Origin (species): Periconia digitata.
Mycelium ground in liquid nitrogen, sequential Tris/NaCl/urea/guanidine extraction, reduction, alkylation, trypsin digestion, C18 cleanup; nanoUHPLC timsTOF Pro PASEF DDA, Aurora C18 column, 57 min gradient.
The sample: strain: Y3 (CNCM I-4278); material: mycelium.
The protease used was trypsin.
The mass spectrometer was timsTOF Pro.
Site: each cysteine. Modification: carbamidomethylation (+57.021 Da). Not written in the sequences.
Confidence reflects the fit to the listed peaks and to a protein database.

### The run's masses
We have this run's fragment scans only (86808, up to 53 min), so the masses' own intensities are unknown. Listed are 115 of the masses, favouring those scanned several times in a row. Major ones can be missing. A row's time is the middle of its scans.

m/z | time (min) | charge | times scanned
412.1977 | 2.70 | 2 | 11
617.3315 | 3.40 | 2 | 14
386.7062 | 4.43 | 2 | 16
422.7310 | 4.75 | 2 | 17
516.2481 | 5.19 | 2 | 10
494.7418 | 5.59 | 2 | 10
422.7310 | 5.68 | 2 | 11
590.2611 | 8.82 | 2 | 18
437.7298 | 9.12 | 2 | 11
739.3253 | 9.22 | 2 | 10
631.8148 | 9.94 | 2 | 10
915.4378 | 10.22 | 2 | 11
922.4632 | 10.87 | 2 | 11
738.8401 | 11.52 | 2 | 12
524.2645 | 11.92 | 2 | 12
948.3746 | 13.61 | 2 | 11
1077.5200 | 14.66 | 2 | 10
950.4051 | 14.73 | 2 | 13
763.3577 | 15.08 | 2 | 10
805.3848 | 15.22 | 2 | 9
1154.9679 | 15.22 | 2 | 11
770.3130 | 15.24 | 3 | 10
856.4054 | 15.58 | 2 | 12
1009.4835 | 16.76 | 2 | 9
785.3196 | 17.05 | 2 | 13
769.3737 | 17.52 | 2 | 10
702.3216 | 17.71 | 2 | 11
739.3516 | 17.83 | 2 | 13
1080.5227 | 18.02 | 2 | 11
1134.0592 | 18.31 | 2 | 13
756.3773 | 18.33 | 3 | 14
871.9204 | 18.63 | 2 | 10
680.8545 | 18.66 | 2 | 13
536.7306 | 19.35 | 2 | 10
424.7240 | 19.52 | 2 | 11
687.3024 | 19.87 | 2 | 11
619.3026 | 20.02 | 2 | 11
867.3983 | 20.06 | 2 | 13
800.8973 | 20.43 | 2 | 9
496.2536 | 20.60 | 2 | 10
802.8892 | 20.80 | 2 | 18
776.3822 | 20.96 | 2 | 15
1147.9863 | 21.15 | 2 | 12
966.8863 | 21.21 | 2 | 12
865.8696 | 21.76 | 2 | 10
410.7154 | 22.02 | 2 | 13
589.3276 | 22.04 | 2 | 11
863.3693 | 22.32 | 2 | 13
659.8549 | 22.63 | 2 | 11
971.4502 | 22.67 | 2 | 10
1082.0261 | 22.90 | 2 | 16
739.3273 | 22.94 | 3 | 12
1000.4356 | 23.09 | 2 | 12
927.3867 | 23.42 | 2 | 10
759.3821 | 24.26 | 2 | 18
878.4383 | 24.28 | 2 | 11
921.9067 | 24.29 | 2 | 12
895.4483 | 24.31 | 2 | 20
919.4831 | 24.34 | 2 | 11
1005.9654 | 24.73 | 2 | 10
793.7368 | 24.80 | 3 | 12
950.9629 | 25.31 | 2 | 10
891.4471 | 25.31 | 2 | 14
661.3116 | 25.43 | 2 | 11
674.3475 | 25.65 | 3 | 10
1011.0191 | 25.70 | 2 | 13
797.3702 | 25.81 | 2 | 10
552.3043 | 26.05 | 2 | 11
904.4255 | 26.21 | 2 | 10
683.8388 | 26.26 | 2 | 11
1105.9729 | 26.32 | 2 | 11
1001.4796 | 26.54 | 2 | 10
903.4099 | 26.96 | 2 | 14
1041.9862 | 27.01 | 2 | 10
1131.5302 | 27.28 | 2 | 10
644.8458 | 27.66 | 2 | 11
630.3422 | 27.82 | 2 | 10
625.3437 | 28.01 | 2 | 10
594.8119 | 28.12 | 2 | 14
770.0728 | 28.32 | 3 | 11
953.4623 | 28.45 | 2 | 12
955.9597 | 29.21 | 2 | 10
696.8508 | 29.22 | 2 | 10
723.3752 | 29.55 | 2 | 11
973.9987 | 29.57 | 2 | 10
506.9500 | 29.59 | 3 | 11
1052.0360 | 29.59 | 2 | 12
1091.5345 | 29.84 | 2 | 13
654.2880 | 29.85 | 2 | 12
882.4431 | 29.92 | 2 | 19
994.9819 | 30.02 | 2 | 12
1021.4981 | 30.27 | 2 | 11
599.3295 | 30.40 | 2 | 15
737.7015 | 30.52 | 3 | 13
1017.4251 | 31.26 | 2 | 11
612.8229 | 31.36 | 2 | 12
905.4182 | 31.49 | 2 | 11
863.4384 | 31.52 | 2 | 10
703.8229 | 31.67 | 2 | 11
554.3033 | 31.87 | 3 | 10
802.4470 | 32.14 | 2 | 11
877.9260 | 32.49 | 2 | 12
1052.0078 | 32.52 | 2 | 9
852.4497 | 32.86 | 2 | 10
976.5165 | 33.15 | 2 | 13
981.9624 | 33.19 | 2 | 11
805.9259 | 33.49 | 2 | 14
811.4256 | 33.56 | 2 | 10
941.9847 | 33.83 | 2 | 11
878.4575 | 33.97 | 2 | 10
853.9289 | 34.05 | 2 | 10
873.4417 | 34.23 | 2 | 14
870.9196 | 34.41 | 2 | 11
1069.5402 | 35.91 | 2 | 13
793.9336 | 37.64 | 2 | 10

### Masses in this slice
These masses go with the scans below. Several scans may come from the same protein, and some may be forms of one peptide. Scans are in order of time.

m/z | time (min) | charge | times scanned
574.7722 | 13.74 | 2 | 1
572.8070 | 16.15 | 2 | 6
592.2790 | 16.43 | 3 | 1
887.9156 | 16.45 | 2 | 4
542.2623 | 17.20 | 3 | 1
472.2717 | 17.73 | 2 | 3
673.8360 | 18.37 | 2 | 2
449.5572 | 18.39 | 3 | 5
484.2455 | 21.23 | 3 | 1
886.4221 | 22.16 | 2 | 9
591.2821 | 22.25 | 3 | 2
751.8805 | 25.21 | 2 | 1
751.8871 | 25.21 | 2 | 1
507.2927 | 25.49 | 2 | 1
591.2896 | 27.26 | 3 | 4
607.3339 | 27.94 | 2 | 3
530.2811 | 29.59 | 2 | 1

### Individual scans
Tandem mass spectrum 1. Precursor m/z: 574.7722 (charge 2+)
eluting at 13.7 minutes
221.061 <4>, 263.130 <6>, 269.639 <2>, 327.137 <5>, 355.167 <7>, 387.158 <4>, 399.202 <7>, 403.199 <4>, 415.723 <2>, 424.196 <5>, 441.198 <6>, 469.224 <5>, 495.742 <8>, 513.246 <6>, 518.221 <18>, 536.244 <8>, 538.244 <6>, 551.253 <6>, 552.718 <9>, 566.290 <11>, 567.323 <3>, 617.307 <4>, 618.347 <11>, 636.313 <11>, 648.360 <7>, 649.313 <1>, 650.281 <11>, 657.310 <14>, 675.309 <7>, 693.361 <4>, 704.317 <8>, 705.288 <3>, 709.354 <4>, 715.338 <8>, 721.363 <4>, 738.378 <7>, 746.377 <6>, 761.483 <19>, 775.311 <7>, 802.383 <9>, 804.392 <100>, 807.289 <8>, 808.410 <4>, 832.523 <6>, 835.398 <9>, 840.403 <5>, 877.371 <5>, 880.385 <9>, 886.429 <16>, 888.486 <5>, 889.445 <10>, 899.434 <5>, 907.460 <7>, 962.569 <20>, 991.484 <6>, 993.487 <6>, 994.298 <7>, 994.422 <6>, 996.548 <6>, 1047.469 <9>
Assigned peaks: 424.20 b4-H2O+; 495.74 y8++; 513.25 b5+; 536.24 internal PAHTE; 636.31 y5+; 804.39 y7+; 880.39 b8+; 993.49 b9+
First choice: ASWPAHTELH
Chance of being right: 0.95
Other candidates: none
Source protein: Amine oxidase (PDIGIT_LOCUS8164, A0A9W4UI21)

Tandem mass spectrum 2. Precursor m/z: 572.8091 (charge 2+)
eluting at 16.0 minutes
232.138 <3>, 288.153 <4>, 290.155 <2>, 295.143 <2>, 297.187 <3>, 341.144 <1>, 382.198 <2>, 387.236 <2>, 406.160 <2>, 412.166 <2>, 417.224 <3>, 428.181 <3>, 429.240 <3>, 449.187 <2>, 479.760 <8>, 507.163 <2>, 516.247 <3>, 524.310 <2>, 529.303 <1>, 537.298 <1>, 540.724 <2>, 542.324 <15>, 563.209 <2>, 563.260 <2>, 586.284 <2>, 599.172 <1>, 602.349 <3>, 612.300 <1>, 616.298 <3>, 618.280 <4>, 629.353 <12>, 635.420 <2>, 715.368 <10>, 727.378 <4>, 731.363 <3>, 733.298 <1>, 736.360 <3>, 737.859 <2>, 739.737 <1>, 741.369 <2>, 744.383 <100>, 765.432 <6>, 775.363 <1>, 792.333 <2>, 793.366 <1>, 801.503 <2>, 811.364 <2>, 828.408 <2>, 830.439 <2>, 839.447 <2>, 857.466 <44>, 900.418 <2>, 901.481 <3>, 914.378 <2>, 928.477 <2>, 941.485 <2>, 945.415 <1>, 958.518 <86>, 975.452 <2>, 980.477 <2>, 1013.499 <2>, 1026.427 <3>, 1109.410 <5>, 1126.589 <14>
Assigned peaks: 288.15 b3+; 429.24 y8++; 479.76 y9++; 529.30 y10++; 542.32 y5+; 629.35 y6+; 744.38 y7+; 811.36 b8-NH3+; 828.41 b8+; 839.45 y8-H2O+; 857.47 y8+; 941.49 y9-NH3+; 958.52 y9+
First choice: SVTIDSPQVAK
Chance of being right: 0.99
Other candidates: none
Source protein: Amine oxidase (PDIGIT_LOCUS8164, A0A9W4UI21)

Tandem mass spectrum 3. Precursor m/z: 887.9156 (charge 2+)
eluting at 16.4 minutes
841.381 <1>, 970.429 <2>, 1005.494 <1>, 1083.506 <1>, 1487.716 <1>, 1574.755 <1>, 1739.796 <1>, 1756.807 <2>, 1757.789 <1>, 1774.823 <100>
Assigned peaks: 841.38 y8+; 970.43 y9+; 1005.49 b9+; 1083.51 y10+; 1487.72 y13+; 1574.76 y14+; 1774.82 p+
First choice: AESLQYLEAEHNGASR
Chance of being right: 0.90
Other candidates: none
Source protein: Amine oxidase (PDIGIT_LOCUS8164, A0A9W4UI21)

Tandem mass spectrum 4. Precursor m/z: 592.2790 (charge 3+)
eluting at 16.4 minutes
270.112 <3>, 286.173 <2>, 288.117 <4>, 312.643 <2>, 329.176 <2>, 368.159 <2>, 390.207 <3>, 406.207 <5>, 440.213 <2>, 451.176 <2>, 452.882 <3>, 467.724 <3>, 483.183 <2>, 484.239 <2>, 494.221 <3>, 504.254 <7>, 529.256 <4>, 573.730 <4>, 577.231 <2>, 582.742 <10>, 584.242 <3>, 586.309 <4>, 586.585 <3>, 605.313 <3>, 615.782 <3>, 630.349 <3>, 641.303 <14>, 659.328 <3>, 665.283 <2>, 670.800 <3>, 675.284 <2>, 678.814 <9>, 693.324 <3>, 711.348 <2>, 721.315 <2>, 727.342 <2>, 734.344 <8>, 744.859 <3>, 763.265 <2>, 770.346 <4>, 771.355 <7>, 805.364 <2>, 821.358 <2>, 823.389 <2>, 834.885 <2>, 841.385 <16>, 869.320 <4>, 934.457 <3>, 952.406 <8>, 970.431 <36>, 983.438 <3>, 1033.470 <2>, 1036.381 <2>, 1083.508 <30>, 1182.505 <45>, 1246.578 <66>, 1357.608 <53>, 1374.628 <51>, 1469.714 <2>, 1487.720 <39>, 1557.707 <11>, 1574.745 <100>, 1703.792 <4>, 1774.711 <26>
Same neutral mass as scan 3, in a different charge state and at about the same time. The peaks in common include that scan's y8+, y9+, y10+, y13+ and y14+.
Assigned peaks: 270.11 b3-H2O+; 288.12 b3+; 312.64 y6-NH3++; 390.21 y4+; 504.25 y5+; 529.26 b5+; 641.30 y6+; 675.28 b6-NH3+; 678.81 y12-H2O++; 693.32 b12++; 770.35 y7+; 823.39 y8-H2O+; 841.39 y8+; 934.46 b8+; 952.41 y9-H2O+; 970.43 y9+; 1083.51 y10+; 1246.58 y11+; 1357.61 y12-NH3+; 1374.63 y12+; 1469.71 y13-H2O+; 1487.72 y13+; 1557.71 y14-NH3+; 1574.75 y14+; 1703.79 y15+
First choice: AESLQYLEAEHNGASR
Chance of being right: 0.99
Other candidates: none
Source protein: Amine oxidase (PDIGIT_LOCUS8164, A0A9W4UI21)

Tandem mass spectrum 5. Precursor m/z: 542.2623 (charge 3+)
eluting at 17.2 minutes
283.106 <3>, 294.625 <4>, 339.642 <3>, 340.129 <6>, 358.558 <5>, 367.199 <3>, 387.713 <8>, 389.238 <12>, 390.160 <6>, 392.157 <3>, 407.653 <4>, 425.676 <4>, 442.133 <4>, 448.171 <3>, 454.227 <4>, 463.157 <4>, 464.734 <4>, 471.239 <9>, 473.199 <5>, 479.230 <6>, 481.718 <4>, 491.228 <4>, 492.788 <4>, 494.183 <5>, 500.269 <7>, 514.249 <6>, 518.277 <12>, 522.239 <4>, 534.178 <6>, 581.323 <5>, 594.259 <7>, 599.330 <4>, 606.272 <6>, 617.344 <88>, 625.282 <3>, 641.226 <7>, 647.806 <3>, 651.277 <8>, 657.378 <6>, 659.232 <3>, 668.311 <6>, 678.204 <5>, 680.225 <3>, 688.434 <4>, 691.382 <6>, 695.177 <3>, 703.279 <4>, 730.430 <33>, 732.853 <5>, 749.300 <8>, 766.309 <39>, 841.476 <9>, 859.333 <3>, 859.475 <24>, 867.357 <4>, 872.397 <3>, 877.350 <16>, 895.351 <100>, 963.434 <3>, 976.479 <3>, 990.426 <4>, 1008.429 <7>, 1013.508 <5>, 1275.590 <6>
Assigned peaks: 389.24 y3+; 448.17 b9++; 471.24 internal EIVE; 479.23 b5+; 500.27 y4-H2O+; 518.28 y4+; 594.26 b6+; 599.33 y5-H2O+; 617.34 y5+; 651.28 b7+; 730.43 y6+; 766.31 b8+; 841.48 y7-H2O+; 859.48 y7+; 867.36 a9+; 877.35 b9-H2O+; 895.35 b9+; 990.43 b10-H2O+; 1008.43 b10+; 1013.51 y9-H2O+
First choice: VHANGDGDEIVEIEK
Chance of being right: 0.99
Other candidates: none
Source protein: Amine oxidase (PDIGIT_LOCUS8164, A0A9W4UI21)

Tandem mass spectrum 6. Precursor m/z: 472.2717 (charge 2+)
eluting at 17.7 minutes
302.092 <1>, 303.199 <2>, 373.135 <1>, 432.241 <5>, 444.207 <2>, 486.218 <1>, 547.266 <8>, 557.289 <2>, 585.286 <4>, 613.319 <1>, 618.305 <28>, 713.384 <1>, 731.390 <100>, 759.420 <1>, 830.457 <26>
Assigned peaks: 303.20 y3+; 373.14 internal ADEG; 432.24 y4+; 547.27 y5+; 618.31 y6+; 713.38 y7-H2O+; 731.39 y7+; 830.46 y8+
First choice: IVLADEGVK
Chance of being right: 0.99
Other candidates: none
Source protein: Amine oxidase (PDIGIT_LOCUS8164, A0A9W4UI21)

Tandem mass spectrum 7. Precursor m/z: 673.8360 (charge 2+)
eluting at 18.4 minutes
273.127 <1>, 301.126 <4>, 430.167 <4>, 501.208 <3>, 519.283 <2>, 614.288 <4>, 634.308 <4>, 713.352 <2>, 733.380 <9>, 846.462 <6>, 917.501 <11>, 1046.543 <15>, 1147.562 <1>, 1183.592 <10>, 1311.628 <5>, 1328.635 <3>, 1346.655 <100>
Assigned peaks: 273.13 a2+; 301.13 b2+; 430.17 b3+; 501.21 b4+; 519.28 y5+; 614.29 b5+; 634.31 y6+; 713.35 b6+; 733.38 y7+; 846.46 y8+; 917.50 y9+; 1046.54 y10+; 1183.59 y11+; 1346.66 p+
First choice: YHEAIVDLSSGR
Chance of being right: 0.99
Other candidates: none
Source protein: Amine oxidase (PDIGIT_LOCUS8164, A0A9W4UI21)

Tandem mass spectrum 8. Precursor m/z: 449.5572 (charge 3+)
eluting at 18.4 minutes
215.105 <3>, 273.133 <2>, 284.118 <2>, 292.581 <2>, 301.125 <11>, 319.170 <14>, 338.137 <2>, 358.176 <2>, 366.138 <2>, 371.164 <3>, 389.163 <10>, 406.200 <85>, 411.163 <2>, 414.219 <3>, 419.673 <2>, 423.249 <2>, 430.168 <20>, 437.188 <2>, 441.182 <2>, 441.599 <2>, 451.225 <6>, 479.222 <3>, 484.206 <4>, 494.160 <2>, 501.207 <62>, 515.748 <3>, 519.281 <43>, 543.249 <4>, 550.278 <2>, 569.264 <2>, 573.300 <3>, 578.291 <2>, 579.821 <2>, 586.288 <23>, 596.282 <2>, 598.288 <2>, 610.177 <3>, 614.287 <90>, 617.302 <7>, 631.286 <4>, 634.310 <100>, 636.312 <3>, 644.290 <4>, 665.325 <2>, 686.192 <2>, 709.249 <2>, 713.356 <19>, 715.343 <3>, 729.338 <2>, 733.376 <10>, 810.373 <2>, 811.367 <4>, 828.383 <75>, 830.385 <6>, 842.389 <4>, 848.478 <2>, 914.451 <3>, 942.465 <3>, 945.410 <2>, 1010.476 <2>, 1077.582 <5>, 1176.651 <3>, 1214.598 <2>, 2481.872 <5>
The same neutral mass as scan 7, at another charge and at about the same time. Shared peaks include that scan's b2+, b3+, b4+, b5+, b6+, y5+, y6+ and y7+.
Assigned peaks: 273.13 a2+; 301.13 b2+; 319.17 y3+; 406.20 y4+; 430.17 b3+; 451.23 internal HEAI; 501.21 b4+; 519.28 y5+; 596.28 b5-H2O+; 614.29 b5+; 634.31 y6+; 713.36 b6+; 733.38 y7+; 810.37 b7-H2O+; 828.38 b7+; 1010.48 b9-H2O+
First choice: YHEAIVDLSSGR
Chance of being right: 0.99
Other candidates: none
Source protein: Amine oxidase (PDIGIT_LOCUS8164, A0A9W4UI21)

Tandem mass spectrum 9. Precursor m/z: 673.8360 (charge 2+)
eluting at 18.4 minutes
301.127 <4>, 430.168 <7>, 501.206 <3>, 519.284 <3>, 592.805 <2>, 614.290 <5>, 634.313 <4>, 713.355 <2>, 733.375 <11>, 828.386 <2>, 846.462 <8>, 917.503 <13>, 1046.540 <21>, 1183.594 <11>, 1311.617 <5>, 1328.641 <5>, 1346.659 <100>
The same precursor as scan 7 and at about the same time. The peaks in common include scan 7's b6+, y5+, y6+, y7+, y8+, y9+, y10+ and y11+.
Assigned peaks: 301.13 b2+; 430.17 b3+; 501.21 b4+; 519.28 y5+; 614.29 b5+; 634.31 y6+; 713.36 b6+; 733.38 y7+; 828.39 b7+; 846.46 y8+; 917.50 y9+; 1046.54 y10+; 1183.59 y11+; 1346.66 p+
First choice: YHEAIVDLSSGR
Chance of being right: 0.99
Other candidates: none
Source protein: Amine oxidase (PDIGIT_LOCUS8164, A0A9W4UI21)

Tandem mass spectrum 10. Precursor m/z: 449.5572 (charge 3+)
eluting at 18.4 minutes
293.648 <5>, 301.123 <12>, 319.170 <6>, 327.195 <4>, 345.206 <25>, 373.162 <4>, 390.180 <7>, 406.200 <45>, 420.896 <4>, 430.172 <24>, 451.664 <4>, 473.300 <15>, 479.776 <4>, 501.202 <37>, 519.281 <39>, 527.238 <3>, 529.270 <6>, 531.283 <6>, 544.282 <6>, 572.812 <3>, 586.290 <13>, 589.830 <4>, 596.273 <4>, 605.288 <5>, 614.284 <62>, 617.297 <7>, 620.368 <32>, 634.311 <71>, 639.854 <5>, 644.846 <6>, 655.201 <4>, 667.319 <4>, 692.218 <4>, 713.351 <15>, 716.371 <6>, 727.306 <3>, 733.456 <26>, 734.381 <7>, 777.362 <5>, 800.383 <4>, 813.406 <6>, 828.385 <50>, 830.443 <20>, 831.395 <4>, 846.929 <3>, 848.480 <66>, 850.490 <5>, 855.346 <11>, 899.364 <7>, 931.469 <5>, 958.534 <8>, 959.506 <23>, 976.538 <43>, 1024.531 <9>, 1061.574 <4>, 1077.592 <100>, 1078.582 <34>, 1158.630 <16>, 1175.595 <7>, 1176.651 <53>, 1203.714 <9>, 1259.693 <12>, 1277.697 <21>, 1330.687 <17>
Same precursor as scan 8 and at about the same time. Recurring here: scan 8's b4+, b5+, b6+, b7+, y3+, y4+, y5+ and y6+.
Assigned peaks: 301.12 b2+; 319.17 y3+; 406.20 y4+; 430.17 b3+; 501.20 b4+; 519.28 y5+; 586.29 a5+; 596.27 b5-H2O+; 614.28 b5+; 617.30 y6-NH3+; 634.31 y6+; 713.35 b6+; 800.38 a7+; 828.39 b7+
First choice: YHEAIVDLSSGR
Chance of being right: 0.99
Other candidates: none
Source protein: Amine oxidase (PDIGIT_LOCUS8164, A0A9W4UI21)

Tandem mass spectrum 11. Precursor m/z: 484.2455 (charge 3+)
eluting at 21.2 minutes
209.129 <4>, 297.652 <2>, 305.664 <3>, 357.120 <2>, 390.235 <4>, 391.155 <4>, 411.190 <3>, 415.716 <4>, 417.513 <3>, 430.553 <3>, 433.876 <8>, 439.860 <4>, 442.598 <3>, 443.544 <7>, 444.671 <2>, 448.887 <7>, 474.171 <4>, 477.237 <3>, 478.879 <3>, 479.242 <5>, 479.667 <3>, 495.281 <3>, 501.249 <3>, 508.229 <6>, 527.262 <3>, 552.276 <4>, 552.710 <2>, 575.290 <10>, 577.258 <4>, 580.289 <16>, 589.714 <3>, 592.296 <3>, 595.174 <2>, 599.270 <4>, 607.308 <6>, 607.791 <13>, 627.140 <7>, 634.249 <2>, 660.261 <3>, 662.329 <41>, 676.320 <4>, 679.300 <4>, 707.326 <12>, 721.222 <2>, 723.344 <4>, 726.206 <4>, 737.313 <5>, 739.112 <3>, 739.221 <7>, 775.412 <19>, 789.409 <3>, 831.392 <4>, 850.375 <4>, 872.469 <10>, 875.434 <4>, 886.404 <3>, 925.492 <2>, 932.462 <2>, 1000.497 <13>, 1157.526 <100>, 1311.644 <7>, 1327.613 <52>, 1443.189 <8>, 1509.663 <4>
Assigned peaks: 508.23 b4+; 575.29 y5+; 662.33 y6+; 676.32 b6+; 775.41 y7+; 789.41 b7+; 872.47 y8+; 925.49 y9-H2O+
First choice: CHPLAPLSADEIK
Chance of being right: 0.65
Other candidates: none of these - 0.35
Source protein: Amine oxidase (PDIGIT_LOCUS8164, A0A9W4UI21), if the peptide is right

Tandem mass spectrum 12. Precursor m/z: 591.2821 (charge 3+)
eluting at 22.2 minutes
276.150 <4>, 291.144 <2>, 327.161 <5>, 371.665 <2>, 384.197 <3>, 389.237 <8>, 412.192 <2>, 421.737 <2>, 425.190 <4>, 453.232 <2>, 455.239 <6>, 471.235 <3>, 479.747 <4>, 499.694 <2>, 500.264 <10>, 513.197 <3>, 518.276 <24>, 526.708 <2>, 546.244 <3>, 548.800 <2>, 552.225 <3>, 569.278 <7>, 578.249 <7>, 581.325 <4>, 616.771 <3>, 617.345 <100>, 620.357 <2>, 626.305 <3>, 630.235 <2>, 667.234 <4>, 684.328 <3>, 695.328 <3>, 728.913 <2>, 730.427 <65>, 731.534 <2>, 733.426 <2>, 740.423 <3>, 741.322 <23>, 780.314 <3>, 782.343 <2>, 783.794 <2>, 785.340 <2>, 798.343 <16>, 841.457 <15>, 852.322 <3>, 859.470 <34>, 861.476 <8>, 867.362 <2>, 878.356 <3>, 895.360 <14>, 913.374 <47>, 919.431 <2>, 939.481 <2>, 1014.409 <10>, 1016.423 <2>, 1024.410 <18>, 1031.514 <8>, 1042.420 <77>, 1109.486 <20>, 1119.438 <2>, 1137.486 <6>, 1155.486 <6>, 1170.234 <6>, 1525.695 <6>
Compared with scan 5, the neutral mass is about 147.06 Da heavier. The peaks in common include that scan's y3+, y4+, y5+, y6+ and y7+. Moved by the same mass: that scan's b6+ to 741.32 (b7+ here), b7+ to 798.34 (b8+ here), b8+ to 913.37 (b9+ here), b9+ to 1042.42 (b10+ here), b10+ to 1155.49 (b11+ here).
Assigned peaks: 276.15 y2+; 384.20 b3+; 389.24 y3+; 455.24 b4+; 500.26 y4-H2O+; 513.20 b10-NH3++; 518.28 y4+; 569.28 b5+; 578.25 b11++; 617.35 y5+; 626.31 b6+; 730.43 y6+; 741.32 b7+; 798.34 b8+; 841.46 y7-H2O+; 859.47 y7+; 895.36 b9-H2O+; 913.37 b9+; 1024.41 b10-H2O+; 1031.51 y9+; 1042.42 b10+; 1137.49 b11-H2O+; 1155.49 b11+; 1525.70 y14+
First choice: FVHANGDGDEIVEIEK
Chance of being right: 0.99
Other candidates: none
Source protein: Amine oxidase (PDIGIT_LOCUS8164, A0A9W4UI21)

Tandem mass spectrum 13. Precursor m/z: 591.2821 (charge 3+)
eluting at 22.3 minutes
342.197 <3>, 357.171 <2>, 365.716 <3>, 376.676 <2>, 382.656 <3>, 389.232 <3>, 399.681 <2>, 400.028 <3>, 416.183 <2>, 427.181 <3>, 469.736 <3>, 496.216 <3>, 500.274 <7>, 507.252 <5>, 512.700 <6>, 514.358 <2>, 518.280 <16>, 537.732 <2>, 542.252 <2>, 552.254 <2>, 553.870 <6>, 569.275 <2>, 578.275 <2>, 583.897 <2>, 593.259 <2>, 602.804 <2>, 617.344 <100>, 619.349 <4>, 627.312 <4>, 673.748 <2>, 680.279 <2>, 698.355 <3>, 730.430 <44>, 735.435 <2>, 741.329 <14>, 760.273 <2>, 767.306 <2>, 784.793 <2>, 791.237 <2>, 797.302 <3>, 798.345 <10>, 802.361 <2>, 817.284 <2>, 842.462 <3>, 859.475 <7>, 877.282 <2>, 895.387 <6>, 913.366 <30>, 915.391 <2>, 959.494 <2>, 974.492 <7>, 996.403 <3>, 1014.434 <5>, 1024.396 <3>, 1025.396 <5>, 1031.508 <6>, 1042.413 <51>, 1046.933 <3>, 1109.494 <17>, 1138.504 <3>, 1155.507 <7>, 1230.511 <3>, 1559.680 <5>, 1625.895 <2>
Same precursor as scan 12 and at about the same time. The peaks in common include scan 12's b10+, b11+, y3+, y4+, y5+, y6+, y7+ and y9+.
Assigned peaks: 342.20 internal EIV; 365.72 y6++; 389.23 y3+; 399.68 b8++; 500.27 y4-H2O+; 507.25 y9-H2O++; 512.70 b10-H2O++; 518.28 y4+; 552.25 b5-NH3+; 569.28 b5+; 617.34 y5+; 730.43 y6+; 741.33 b7+; 798.35 b8+; 842.46 y7-NH3+; 859.48 y7+; 895.39 b9-H2O+; 913.37 b9+; 974.49 y8+; 1024.40 b10-H2O+; 1025.40 b10-NH3+; 1031.51 y9+; 1042.41 b10+; 1155.51 b11+
First choice: FVHANGDGDEIVEIEK
Chance of being right: 0.99
Other candidates: none
Source protein: Amine oxidase (PDIGIT_LOCUS8164, A0A9W4UI21)

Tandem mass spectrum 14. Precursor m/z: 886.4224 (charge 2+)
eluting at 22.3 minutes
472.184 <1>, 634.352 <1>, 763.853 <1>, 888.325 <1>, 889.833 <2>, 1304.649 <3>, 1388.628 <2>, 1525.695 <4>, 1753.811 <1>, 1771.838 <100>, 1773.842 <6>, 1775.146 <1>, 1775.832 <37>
Assigned peaks: 1388.63 y13+; 1525.70 y14+
First choice: FVHANGDGDEIVEIEK
Chance of being right: 0.60
Other candidates: none of these - 0.40
Source protein: Amine oxidase (PDIGIT_LOCUS8164, A0A9W4UI21), if the peptide is right

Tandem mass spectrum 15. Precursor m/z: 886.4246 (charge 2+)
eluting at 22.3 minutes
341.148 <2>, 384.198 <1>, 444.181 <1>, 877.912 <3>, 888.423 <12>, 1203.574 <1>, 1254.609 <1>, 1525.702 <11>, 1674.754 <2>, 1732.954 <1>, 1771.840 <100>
Assigned peaks: 384.20 b3+; 877.91 p-NH3++; 1203.57 y11+; 1525.70 y14+; 1771.84 p+
First choice: FVHANGDGDEIVEIEK
Chance of being right: 0.60
Other candidates: none of these - 0.40
Source protein: Amine oxidase (PDIGIT_LOCUS8164, A0A9W4UI21), if the peptide is right

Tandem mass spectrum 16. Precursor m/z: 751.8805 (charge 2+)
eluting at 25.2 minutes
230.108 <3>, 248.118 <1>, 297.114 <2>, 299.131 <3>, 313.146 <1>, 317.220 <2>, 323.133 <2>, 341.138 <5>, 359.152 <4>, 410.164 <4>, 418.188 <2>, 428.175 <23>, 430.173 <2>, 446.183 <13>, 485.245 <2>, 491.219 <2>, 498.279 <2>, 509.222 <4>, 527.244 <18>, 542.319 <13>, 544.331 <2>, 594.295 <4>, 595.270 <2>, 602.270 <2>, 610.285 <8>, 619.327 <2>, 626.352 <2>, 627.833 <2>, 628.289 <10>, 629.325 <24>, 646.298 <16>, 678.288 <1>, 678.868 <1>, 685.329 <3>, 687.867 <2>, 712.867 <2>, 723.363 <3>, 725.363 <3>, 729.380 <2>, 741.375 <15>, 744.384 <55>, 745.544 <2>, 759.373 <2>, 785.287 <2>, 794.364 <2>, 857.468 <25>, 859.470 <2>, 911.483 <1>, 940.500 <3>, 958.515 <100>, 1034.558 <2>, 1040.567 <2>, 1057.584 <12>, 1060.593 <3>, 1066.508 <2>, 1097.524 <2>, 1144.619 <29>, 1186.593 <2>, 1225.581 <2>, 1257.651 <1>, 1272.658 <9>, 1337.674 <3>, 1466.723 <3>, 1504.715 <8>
Compared with scan 2, the neutral mass is about 358.14 Da heavier. Recurring here: that scan's y5+, y7+, y8+ and y9+. Shifted by that mass: that scan's b3+ to 646.30 (b6+ here).
Assigned peaks: 313.15 internal SPQ; 317.22 y3+; 341.14 b3-H2O+; 359.15 b3+; 418.19 a4+; 428.18 b4-H2O+; 446.18 b4+; 527.24 b5-H2O+; 542.32 y5+; 627.83 y12-H2O++; 628.29 b6-H2O+; 646.30 b6+; 741.38 b7-H2O+; 744.38 y7+; 759.37 b7+; 857.47 y8+; 940.50 y9-H2O+; 958.52 y9+; 1040.57 y10-NH3+; 1057.58 y10+; 1144.62 y11+; 1272.66 y12+
First choice: (ac)-STQSVTIDSPQVAK
Chance of being right: 0.99
Other candidates: none
Source protein: Amine oxidase (PDIGIT_LOCUS8164, A0A9W4UI21)

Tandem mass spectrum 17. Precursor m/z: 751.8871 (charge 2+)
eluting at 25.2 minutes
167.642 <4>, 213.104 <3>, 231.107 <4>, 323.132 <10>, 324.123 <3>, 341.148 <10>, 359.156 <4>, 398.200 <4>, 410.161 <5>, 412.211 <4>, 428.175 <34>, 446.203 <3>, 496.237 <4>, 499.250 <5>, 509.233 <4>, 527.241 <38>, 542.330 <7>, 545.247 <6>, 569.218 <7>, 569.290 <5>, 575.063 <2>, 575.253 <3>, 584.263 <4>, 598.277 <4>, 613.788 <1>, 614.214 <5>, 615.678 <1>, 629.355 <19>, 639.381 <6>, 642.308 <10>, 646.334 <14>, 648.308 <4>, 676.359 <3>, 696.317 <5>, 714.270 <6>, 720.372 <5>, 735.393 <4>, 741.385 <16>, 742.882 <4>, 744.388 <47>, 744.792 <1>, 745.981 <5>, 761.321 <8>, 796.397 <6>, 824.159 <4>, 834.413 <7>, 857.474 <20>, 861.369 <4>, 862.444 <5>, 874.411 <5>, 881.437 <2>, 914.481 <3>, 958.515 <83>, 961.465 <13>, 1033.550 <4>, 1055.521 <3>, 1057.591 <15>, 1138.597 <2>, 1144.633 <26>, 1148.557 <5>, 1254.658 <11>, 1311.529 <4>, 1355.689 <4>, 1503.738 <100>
The same precursor as scan 16 and at about the same time. Recurring here: that scan's b3+, y5+, y7+, y8+, y9+, y10+ and y11+.
Assigned peaks: 341.15 b3-H2O+; 359.16 b3+; 428.18 b4-H2O+; 527.24 b5-H2O+; 542.33 y5+; 545.25 b5+; 629.36 y6+; 741.39 b7-H2O+; 742.88 p-H2O++; 744.39 y7+; 857.47 y8+; 874.41 b8+; 958.52 y9+; 961.47 b9+; 1057.59 y10+; 1144.63 y11+; 1254.66 y12-H2O+
First choice: (ac)-STQSVTIDSPQVAK
Chance of being right: 0.99
Other candidates: none
Source protein: Amine oxidase (PDIGIT_LOCUS8164, A0A9W4UI21)

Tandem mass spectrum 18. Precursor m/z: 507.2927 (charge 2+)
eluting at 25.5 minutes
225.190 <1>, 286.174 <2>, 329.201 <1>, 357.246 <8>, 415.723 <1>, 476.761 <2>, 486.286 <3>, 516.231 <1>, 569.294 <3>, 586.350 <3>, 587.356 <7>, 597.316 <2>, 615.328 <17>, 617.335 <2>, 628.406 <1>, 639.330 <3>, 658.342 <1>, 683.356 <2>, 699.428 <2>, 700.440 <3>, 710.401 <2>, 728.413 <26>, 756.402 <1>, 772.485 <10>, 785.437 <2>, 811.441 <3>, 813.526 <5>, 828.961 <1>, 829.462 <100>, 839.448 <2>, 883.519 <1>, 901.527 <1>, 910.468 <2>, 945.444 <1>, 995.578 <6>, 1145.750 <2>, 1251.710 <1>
Assigned peaks: 286.17 b3+; 357.25 y3+; 486.29 y4+; 597.32 y5-H2O+; 615.33 y5+; 639.33 b6-H2O+; 710.40 y6-H2O+; 728.41 y6+; 811.44 y7-H2O+; 829.46 y7+
First choice: AITLEEPLK
Chance of being right: 0.99
Other candidates: none
Source protein: Amine oxidase (PDIGIT_LOCUS8164, A0A9W4UI21)

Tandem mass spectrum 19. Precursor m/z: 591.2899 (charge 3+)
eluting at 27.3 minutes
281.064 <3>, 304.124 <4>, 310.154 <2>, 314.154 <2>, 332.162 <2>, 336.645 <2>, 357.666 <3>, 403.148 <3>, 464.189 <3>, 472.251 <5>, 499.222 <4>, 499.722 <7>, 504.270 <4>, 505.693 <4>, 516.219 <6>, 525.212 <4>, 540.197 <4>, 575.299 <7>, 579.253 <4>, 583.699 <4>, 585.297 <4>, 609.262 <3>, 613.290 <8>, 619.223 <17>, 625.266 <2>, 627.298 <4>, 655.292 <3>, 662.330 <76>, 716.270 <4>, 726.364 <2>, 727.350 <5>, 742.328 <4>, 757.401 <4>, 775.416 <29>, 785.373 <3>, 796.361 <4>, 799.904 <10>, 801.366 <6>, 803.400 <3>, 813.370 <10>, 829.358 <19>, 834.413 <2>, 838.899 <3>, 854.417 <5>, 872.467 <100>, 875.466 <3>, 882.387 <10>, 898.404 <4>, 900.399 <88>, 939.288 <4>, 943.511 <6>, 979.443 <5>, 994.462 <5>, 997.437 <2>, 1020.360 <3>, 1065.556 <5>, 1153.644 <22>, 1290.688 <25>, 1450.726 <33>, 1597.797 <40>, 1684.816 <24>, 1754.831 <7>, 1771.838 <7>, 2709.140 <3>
Assigned peaks: 304.12 b3-H2O+; 472.25 y9++; 499.22 b9++; 504.27 y4+; 575.30 y5+; 585.30 p-H2O+++; 619.22 b5+; 662.33 y6+; 716.27 b6+; 757.40 y7-H2O+; 775.42 y7+; 801.37 a7+; 813.37 b15++; 829.36 b7+; 834.41 y15-NH3++; 872.47 y8+; 882.39 b8-H2O+; 900.40 b8+; 943.51 y9+; 979.44 b9-H2O+; 997.44 b9+; 1153.64 y11+; 1290.69 y12+; 1450.73 y13+; 1597.80 y14+; 1684.82 y15+
First choice: SSFCHPLAPLSADEIK
Chance of being right: 0.99
Other candidates: none
Source protein: Amine oxidase (PDIGIT_LOCUS8164, A0A9W4UI21)

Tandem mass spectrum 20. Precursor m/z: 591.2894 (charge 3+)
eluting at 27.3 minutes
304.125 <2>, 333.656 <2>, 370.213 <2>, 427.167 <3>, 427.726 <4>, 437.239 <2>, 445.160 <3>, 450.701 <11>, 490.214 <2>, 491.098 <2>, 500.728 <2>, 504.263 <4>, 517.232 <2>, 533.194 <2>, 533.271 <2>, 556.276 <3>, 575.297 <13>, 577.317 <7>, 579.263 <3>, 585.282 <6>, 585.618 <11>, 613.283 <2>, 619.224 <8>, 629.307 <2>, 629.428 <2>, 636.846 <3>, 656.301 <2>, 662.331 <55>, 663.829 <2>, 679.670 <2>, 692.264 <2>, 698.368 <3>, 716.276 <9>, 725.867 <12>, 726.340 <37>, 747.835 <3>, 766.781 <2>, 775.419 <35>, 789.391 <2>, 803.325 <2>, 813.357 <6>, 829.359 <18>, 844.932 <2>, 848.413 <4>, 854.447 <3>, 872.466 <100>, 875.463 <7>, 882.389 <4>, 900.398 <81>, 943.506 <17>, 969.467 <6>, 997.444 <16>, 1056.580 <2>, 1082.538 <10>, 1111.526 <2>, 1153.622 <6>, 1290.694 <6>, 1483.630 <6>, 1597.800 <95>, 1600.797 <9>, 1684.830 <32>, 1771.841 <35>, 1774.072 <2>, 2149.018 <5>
Same precursor as scan 19 and at about the same time. The peaks in common include scan 19's y5+, y6+, y7+, y8+, y9+, y12+, y14+ and y15+.
Assigned peaks: 304.13 b3-H2O+; 427.73 y8-H2O++; 445.16 internal FCH; 450.70 b8++; 504.26 y4+; 533.27 y14+++; 575.30 y5+; 577.32 y11++; 585.28 p-H2O+++; 585.62 p-NH3+++; 619.22 b5+; 636.85 y12-H2O++; 662.33 y6+; 716.28 b6+; 725.87 y13++; 747.84 b14-H2O++; 775.42 y7+; 829.36 b7+; 854.45 y8-H2O+; 872.47 y8+; 882.39 b8-H2O+; 900.40 b8+; 943.51 y9+; 997.44 b9+; 1056.58 y10+; 1290.69 y12+; 1597.80 y14+; 1684.83 y15+
First choice: SSFCHPLAPLSADEIK
Chance of being right: 0.99
Other candidates: none
Source protein: Amine oxidase (PDIGIT_LOCUS8164, A0A9W4UI21)

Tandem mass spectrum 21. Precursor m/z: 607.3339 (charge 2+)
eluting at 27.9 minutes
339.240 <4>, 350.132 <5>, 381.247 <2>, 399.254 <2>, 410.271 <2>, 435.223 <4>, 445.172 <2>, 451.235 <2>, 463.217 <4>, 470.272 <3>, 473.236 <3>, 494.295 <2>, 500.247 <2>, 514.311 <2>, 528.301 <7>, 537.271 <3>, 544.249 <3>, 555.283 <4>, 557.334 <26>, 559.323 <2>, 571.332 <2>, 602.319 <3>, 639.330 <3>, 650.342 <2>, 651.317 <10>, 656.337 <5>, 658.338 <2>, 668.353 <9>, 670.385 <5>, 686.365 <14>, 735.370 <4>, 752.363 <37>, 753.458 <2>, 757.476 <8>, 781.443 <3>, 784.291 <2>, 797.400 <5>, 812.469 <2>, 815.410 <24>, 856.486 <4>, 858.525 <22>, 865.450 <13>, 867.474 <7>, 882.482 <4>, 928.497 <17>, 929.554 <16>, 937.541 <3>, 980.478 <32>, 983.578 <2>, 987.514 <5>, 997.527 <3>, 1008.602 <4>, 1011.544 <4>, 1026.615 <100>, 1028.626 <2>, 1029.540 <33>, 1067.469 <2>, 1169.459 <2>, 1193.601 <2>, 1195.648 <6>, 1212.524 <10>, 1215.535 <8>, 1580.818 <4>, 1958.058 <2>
Against scan 18, this peptide measures about 200.08 Da heavier. Moved by the same mass: scan 18's y3+ to 557.33 (y5+ here), y4+ to 686.37 (y6+ here), y5+ to 815.41 (y7+ here), y6+ to 928.50 (y8+ here), y7+ to 1029.54 (y9+ here).
Assigned peaks: 339.24 internal PLK; 381.25 b4-H2O+; 399.25 b4+; 410.27 internal PLKA; 528.30 b5+; 557.33 y5+; 639.33 b6-H2O+; 668.35 y6-H2O+; 686.37 y6+; 797.40 y7-H2O+; 815.41 y7+; 867.47 b8+; 928.50 y8+; 1011.54 y9-H2O+; 1029.54 y9+
First choice: AITLEEPLKAE
Chance of being right: 0.99
Other candidates: none
Source protein: Amine oxidase (PDIGIT_LOCUS8164, A0A9W4UI21)

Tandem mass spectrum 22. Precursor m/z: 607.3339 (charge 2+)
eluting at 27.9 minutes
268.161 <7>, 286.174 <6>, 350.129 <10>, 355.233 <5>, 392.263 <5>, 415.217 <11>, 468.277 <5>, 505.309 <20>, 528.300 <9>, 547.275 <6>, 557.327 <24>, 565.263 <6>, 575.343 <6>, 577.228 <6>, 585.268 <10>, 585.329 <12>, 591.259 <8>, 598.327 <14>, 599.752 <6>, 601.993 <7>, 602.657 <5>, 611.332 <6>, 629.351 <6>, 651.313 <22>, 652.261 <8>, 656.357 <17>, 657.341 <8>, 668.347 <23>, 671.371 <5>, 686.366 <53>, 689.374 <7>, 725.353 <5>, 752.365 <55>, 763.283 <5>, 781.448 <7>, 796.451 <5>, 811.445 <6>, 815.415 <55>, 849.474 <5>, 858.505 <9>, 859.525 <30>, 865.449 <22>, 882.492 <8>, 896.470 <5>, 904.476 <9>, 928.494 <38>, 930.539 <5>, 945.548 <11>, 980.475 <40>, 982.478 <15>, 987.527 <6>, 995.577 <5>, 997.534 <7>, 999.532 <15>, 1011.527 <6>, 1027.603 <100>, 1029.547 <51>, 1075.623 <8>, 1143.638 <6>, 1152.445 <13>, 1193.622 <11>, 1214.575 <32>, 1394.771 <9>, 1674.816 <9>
Same precursor as scan 21 and at about the same time. Recurring here: scan 21's b5+, y5+, y6+, y7+, y8+ and y9+.
Assigned peaks: 268.16 b3-H2O+; 286.17 b3+; 468.28 internal EPLK; 528.30 b5+; 557.33 y5+; 598.33 p-H2O++; 629.35 a6+; 657.34 b6+; 686.37 y6+; 815.42 y7+; 849.47 b8-H2O+; 928.49 y8+; 995.58 b9+; 1011.53 y9-H2O+; 1029.55 y9+
First choice: AITLEEPLKAE
Chance of being right: 0.99
Other candidates: none
Source protein: Amine oxidase (PDIGIT_LOCUS8164, A0A9W4UI21)

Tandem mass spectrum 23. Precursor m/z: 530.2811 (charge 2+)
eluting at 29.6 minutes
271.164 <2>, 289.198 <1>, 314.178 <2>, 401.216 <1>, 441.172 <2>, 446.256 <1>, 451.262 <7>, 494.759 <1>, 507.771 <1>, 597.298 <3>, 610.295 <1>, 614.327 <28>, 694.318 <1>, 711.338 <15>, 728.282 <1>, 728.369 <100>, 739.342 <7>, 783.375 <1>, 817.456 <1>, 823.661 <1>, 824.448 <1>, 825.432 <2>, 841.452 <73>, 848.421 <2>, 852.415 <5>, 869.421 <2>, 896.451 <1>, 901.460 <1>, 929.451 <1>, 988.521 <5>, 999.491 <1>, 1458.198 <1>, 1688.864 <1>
Assigned peaks: 441.17 internal NYY; 451.26 y3+; 494.76 y7++; 597.30 y4-NH3+; 614.33 y4+; 711.34 y5-NH3+; 728.37 y5+; 841.45 y6+; 988.52 y7+
First choice: AFINYYIR
Chance of being right: 0.99
Other candidates: none
Source protein: Amine oxidase (PDIGIT_LOCUS8164, A0A9W4UI21)

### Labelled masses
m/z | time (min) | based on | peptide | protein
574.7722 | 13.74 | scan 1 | ASWPAHTELH | Amine oxidase (A0A9W4UI21)
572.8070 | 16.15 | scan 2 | SVTIDSPQVAK | Amine oxidase (A0A9W4UI21)
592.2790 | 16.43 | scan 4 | AESLQYLEAEHNGASR | Amine oxidase (A0A9W4UI21)
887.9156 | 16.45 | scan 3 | AESLQYLEAEHNGASR | Amine oxidase (A0A9W4UI21)
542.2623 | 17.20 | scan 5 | VHANGDGDEIVEIEK | Amine oxidase (A0A9W4UI21)
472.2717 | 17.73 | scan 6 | IVLADEGVK | Amine oxidase (A0A9W4UI21)
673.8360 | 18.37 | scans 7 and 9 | YHEAIVDLSSGR | Amine oxidase (A0A9W4UI21)
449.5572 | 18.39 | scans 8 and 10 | YHEAIVDLSSGR | Amine oxidase (A0A9W4UI21)
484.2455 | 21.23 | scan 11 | CHPLAPLSADEIK (uncertain) | Amine oxidase (A0A9W4UI21), if the peptide is right
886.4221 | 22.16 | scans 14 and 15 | FVHANGDGDEIVEIEK (uncertain) | Amine oxidase (A0A9W4UI21), if the peptide is right
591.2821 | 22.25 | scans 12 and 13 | FVHANGDGDEIVEIEK | Amine oxidase (A0A9W4UI21)
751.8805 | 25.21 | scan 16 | (ac)-STQSVTIDSPQVAK | Amine oxidase (A0A9W4UI21)
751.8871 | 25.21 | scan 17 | (ac)-STQSVTIDSPQVAK | Amine oxidase (A0A9W4UI21)
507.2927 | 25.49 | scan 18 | AITLEEPLK | Amine oxidase (A0A9W4UI21)
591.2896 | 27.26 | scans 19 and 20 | SSFCHPLAPLSADEIK | Amine oxidase (A0A9W4UI21)
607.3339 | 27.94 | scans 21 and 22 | AITLEEPLKAE | Amine oxidase (A0A9W4UI21)
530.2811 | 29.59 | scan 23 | AFINYYIR | Amine oxidase (A0A9W4UI21)

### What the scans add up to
- Scans 1, 2, 3, 4, 5, 6, 7, 8, 9, 10, 12, 13, 16, 17, 18, 19, 20, 21, 22 and 23: 12 peptides of Amine oxidase (PDIGIT_LOCUS8164, A0A9W4UI21). These scans cover residues 2-31, 39-48, 51-75, 82-89, 94-105 and 115-139 of its 693 residues. Scans 11, 14 and 15 may belong here too.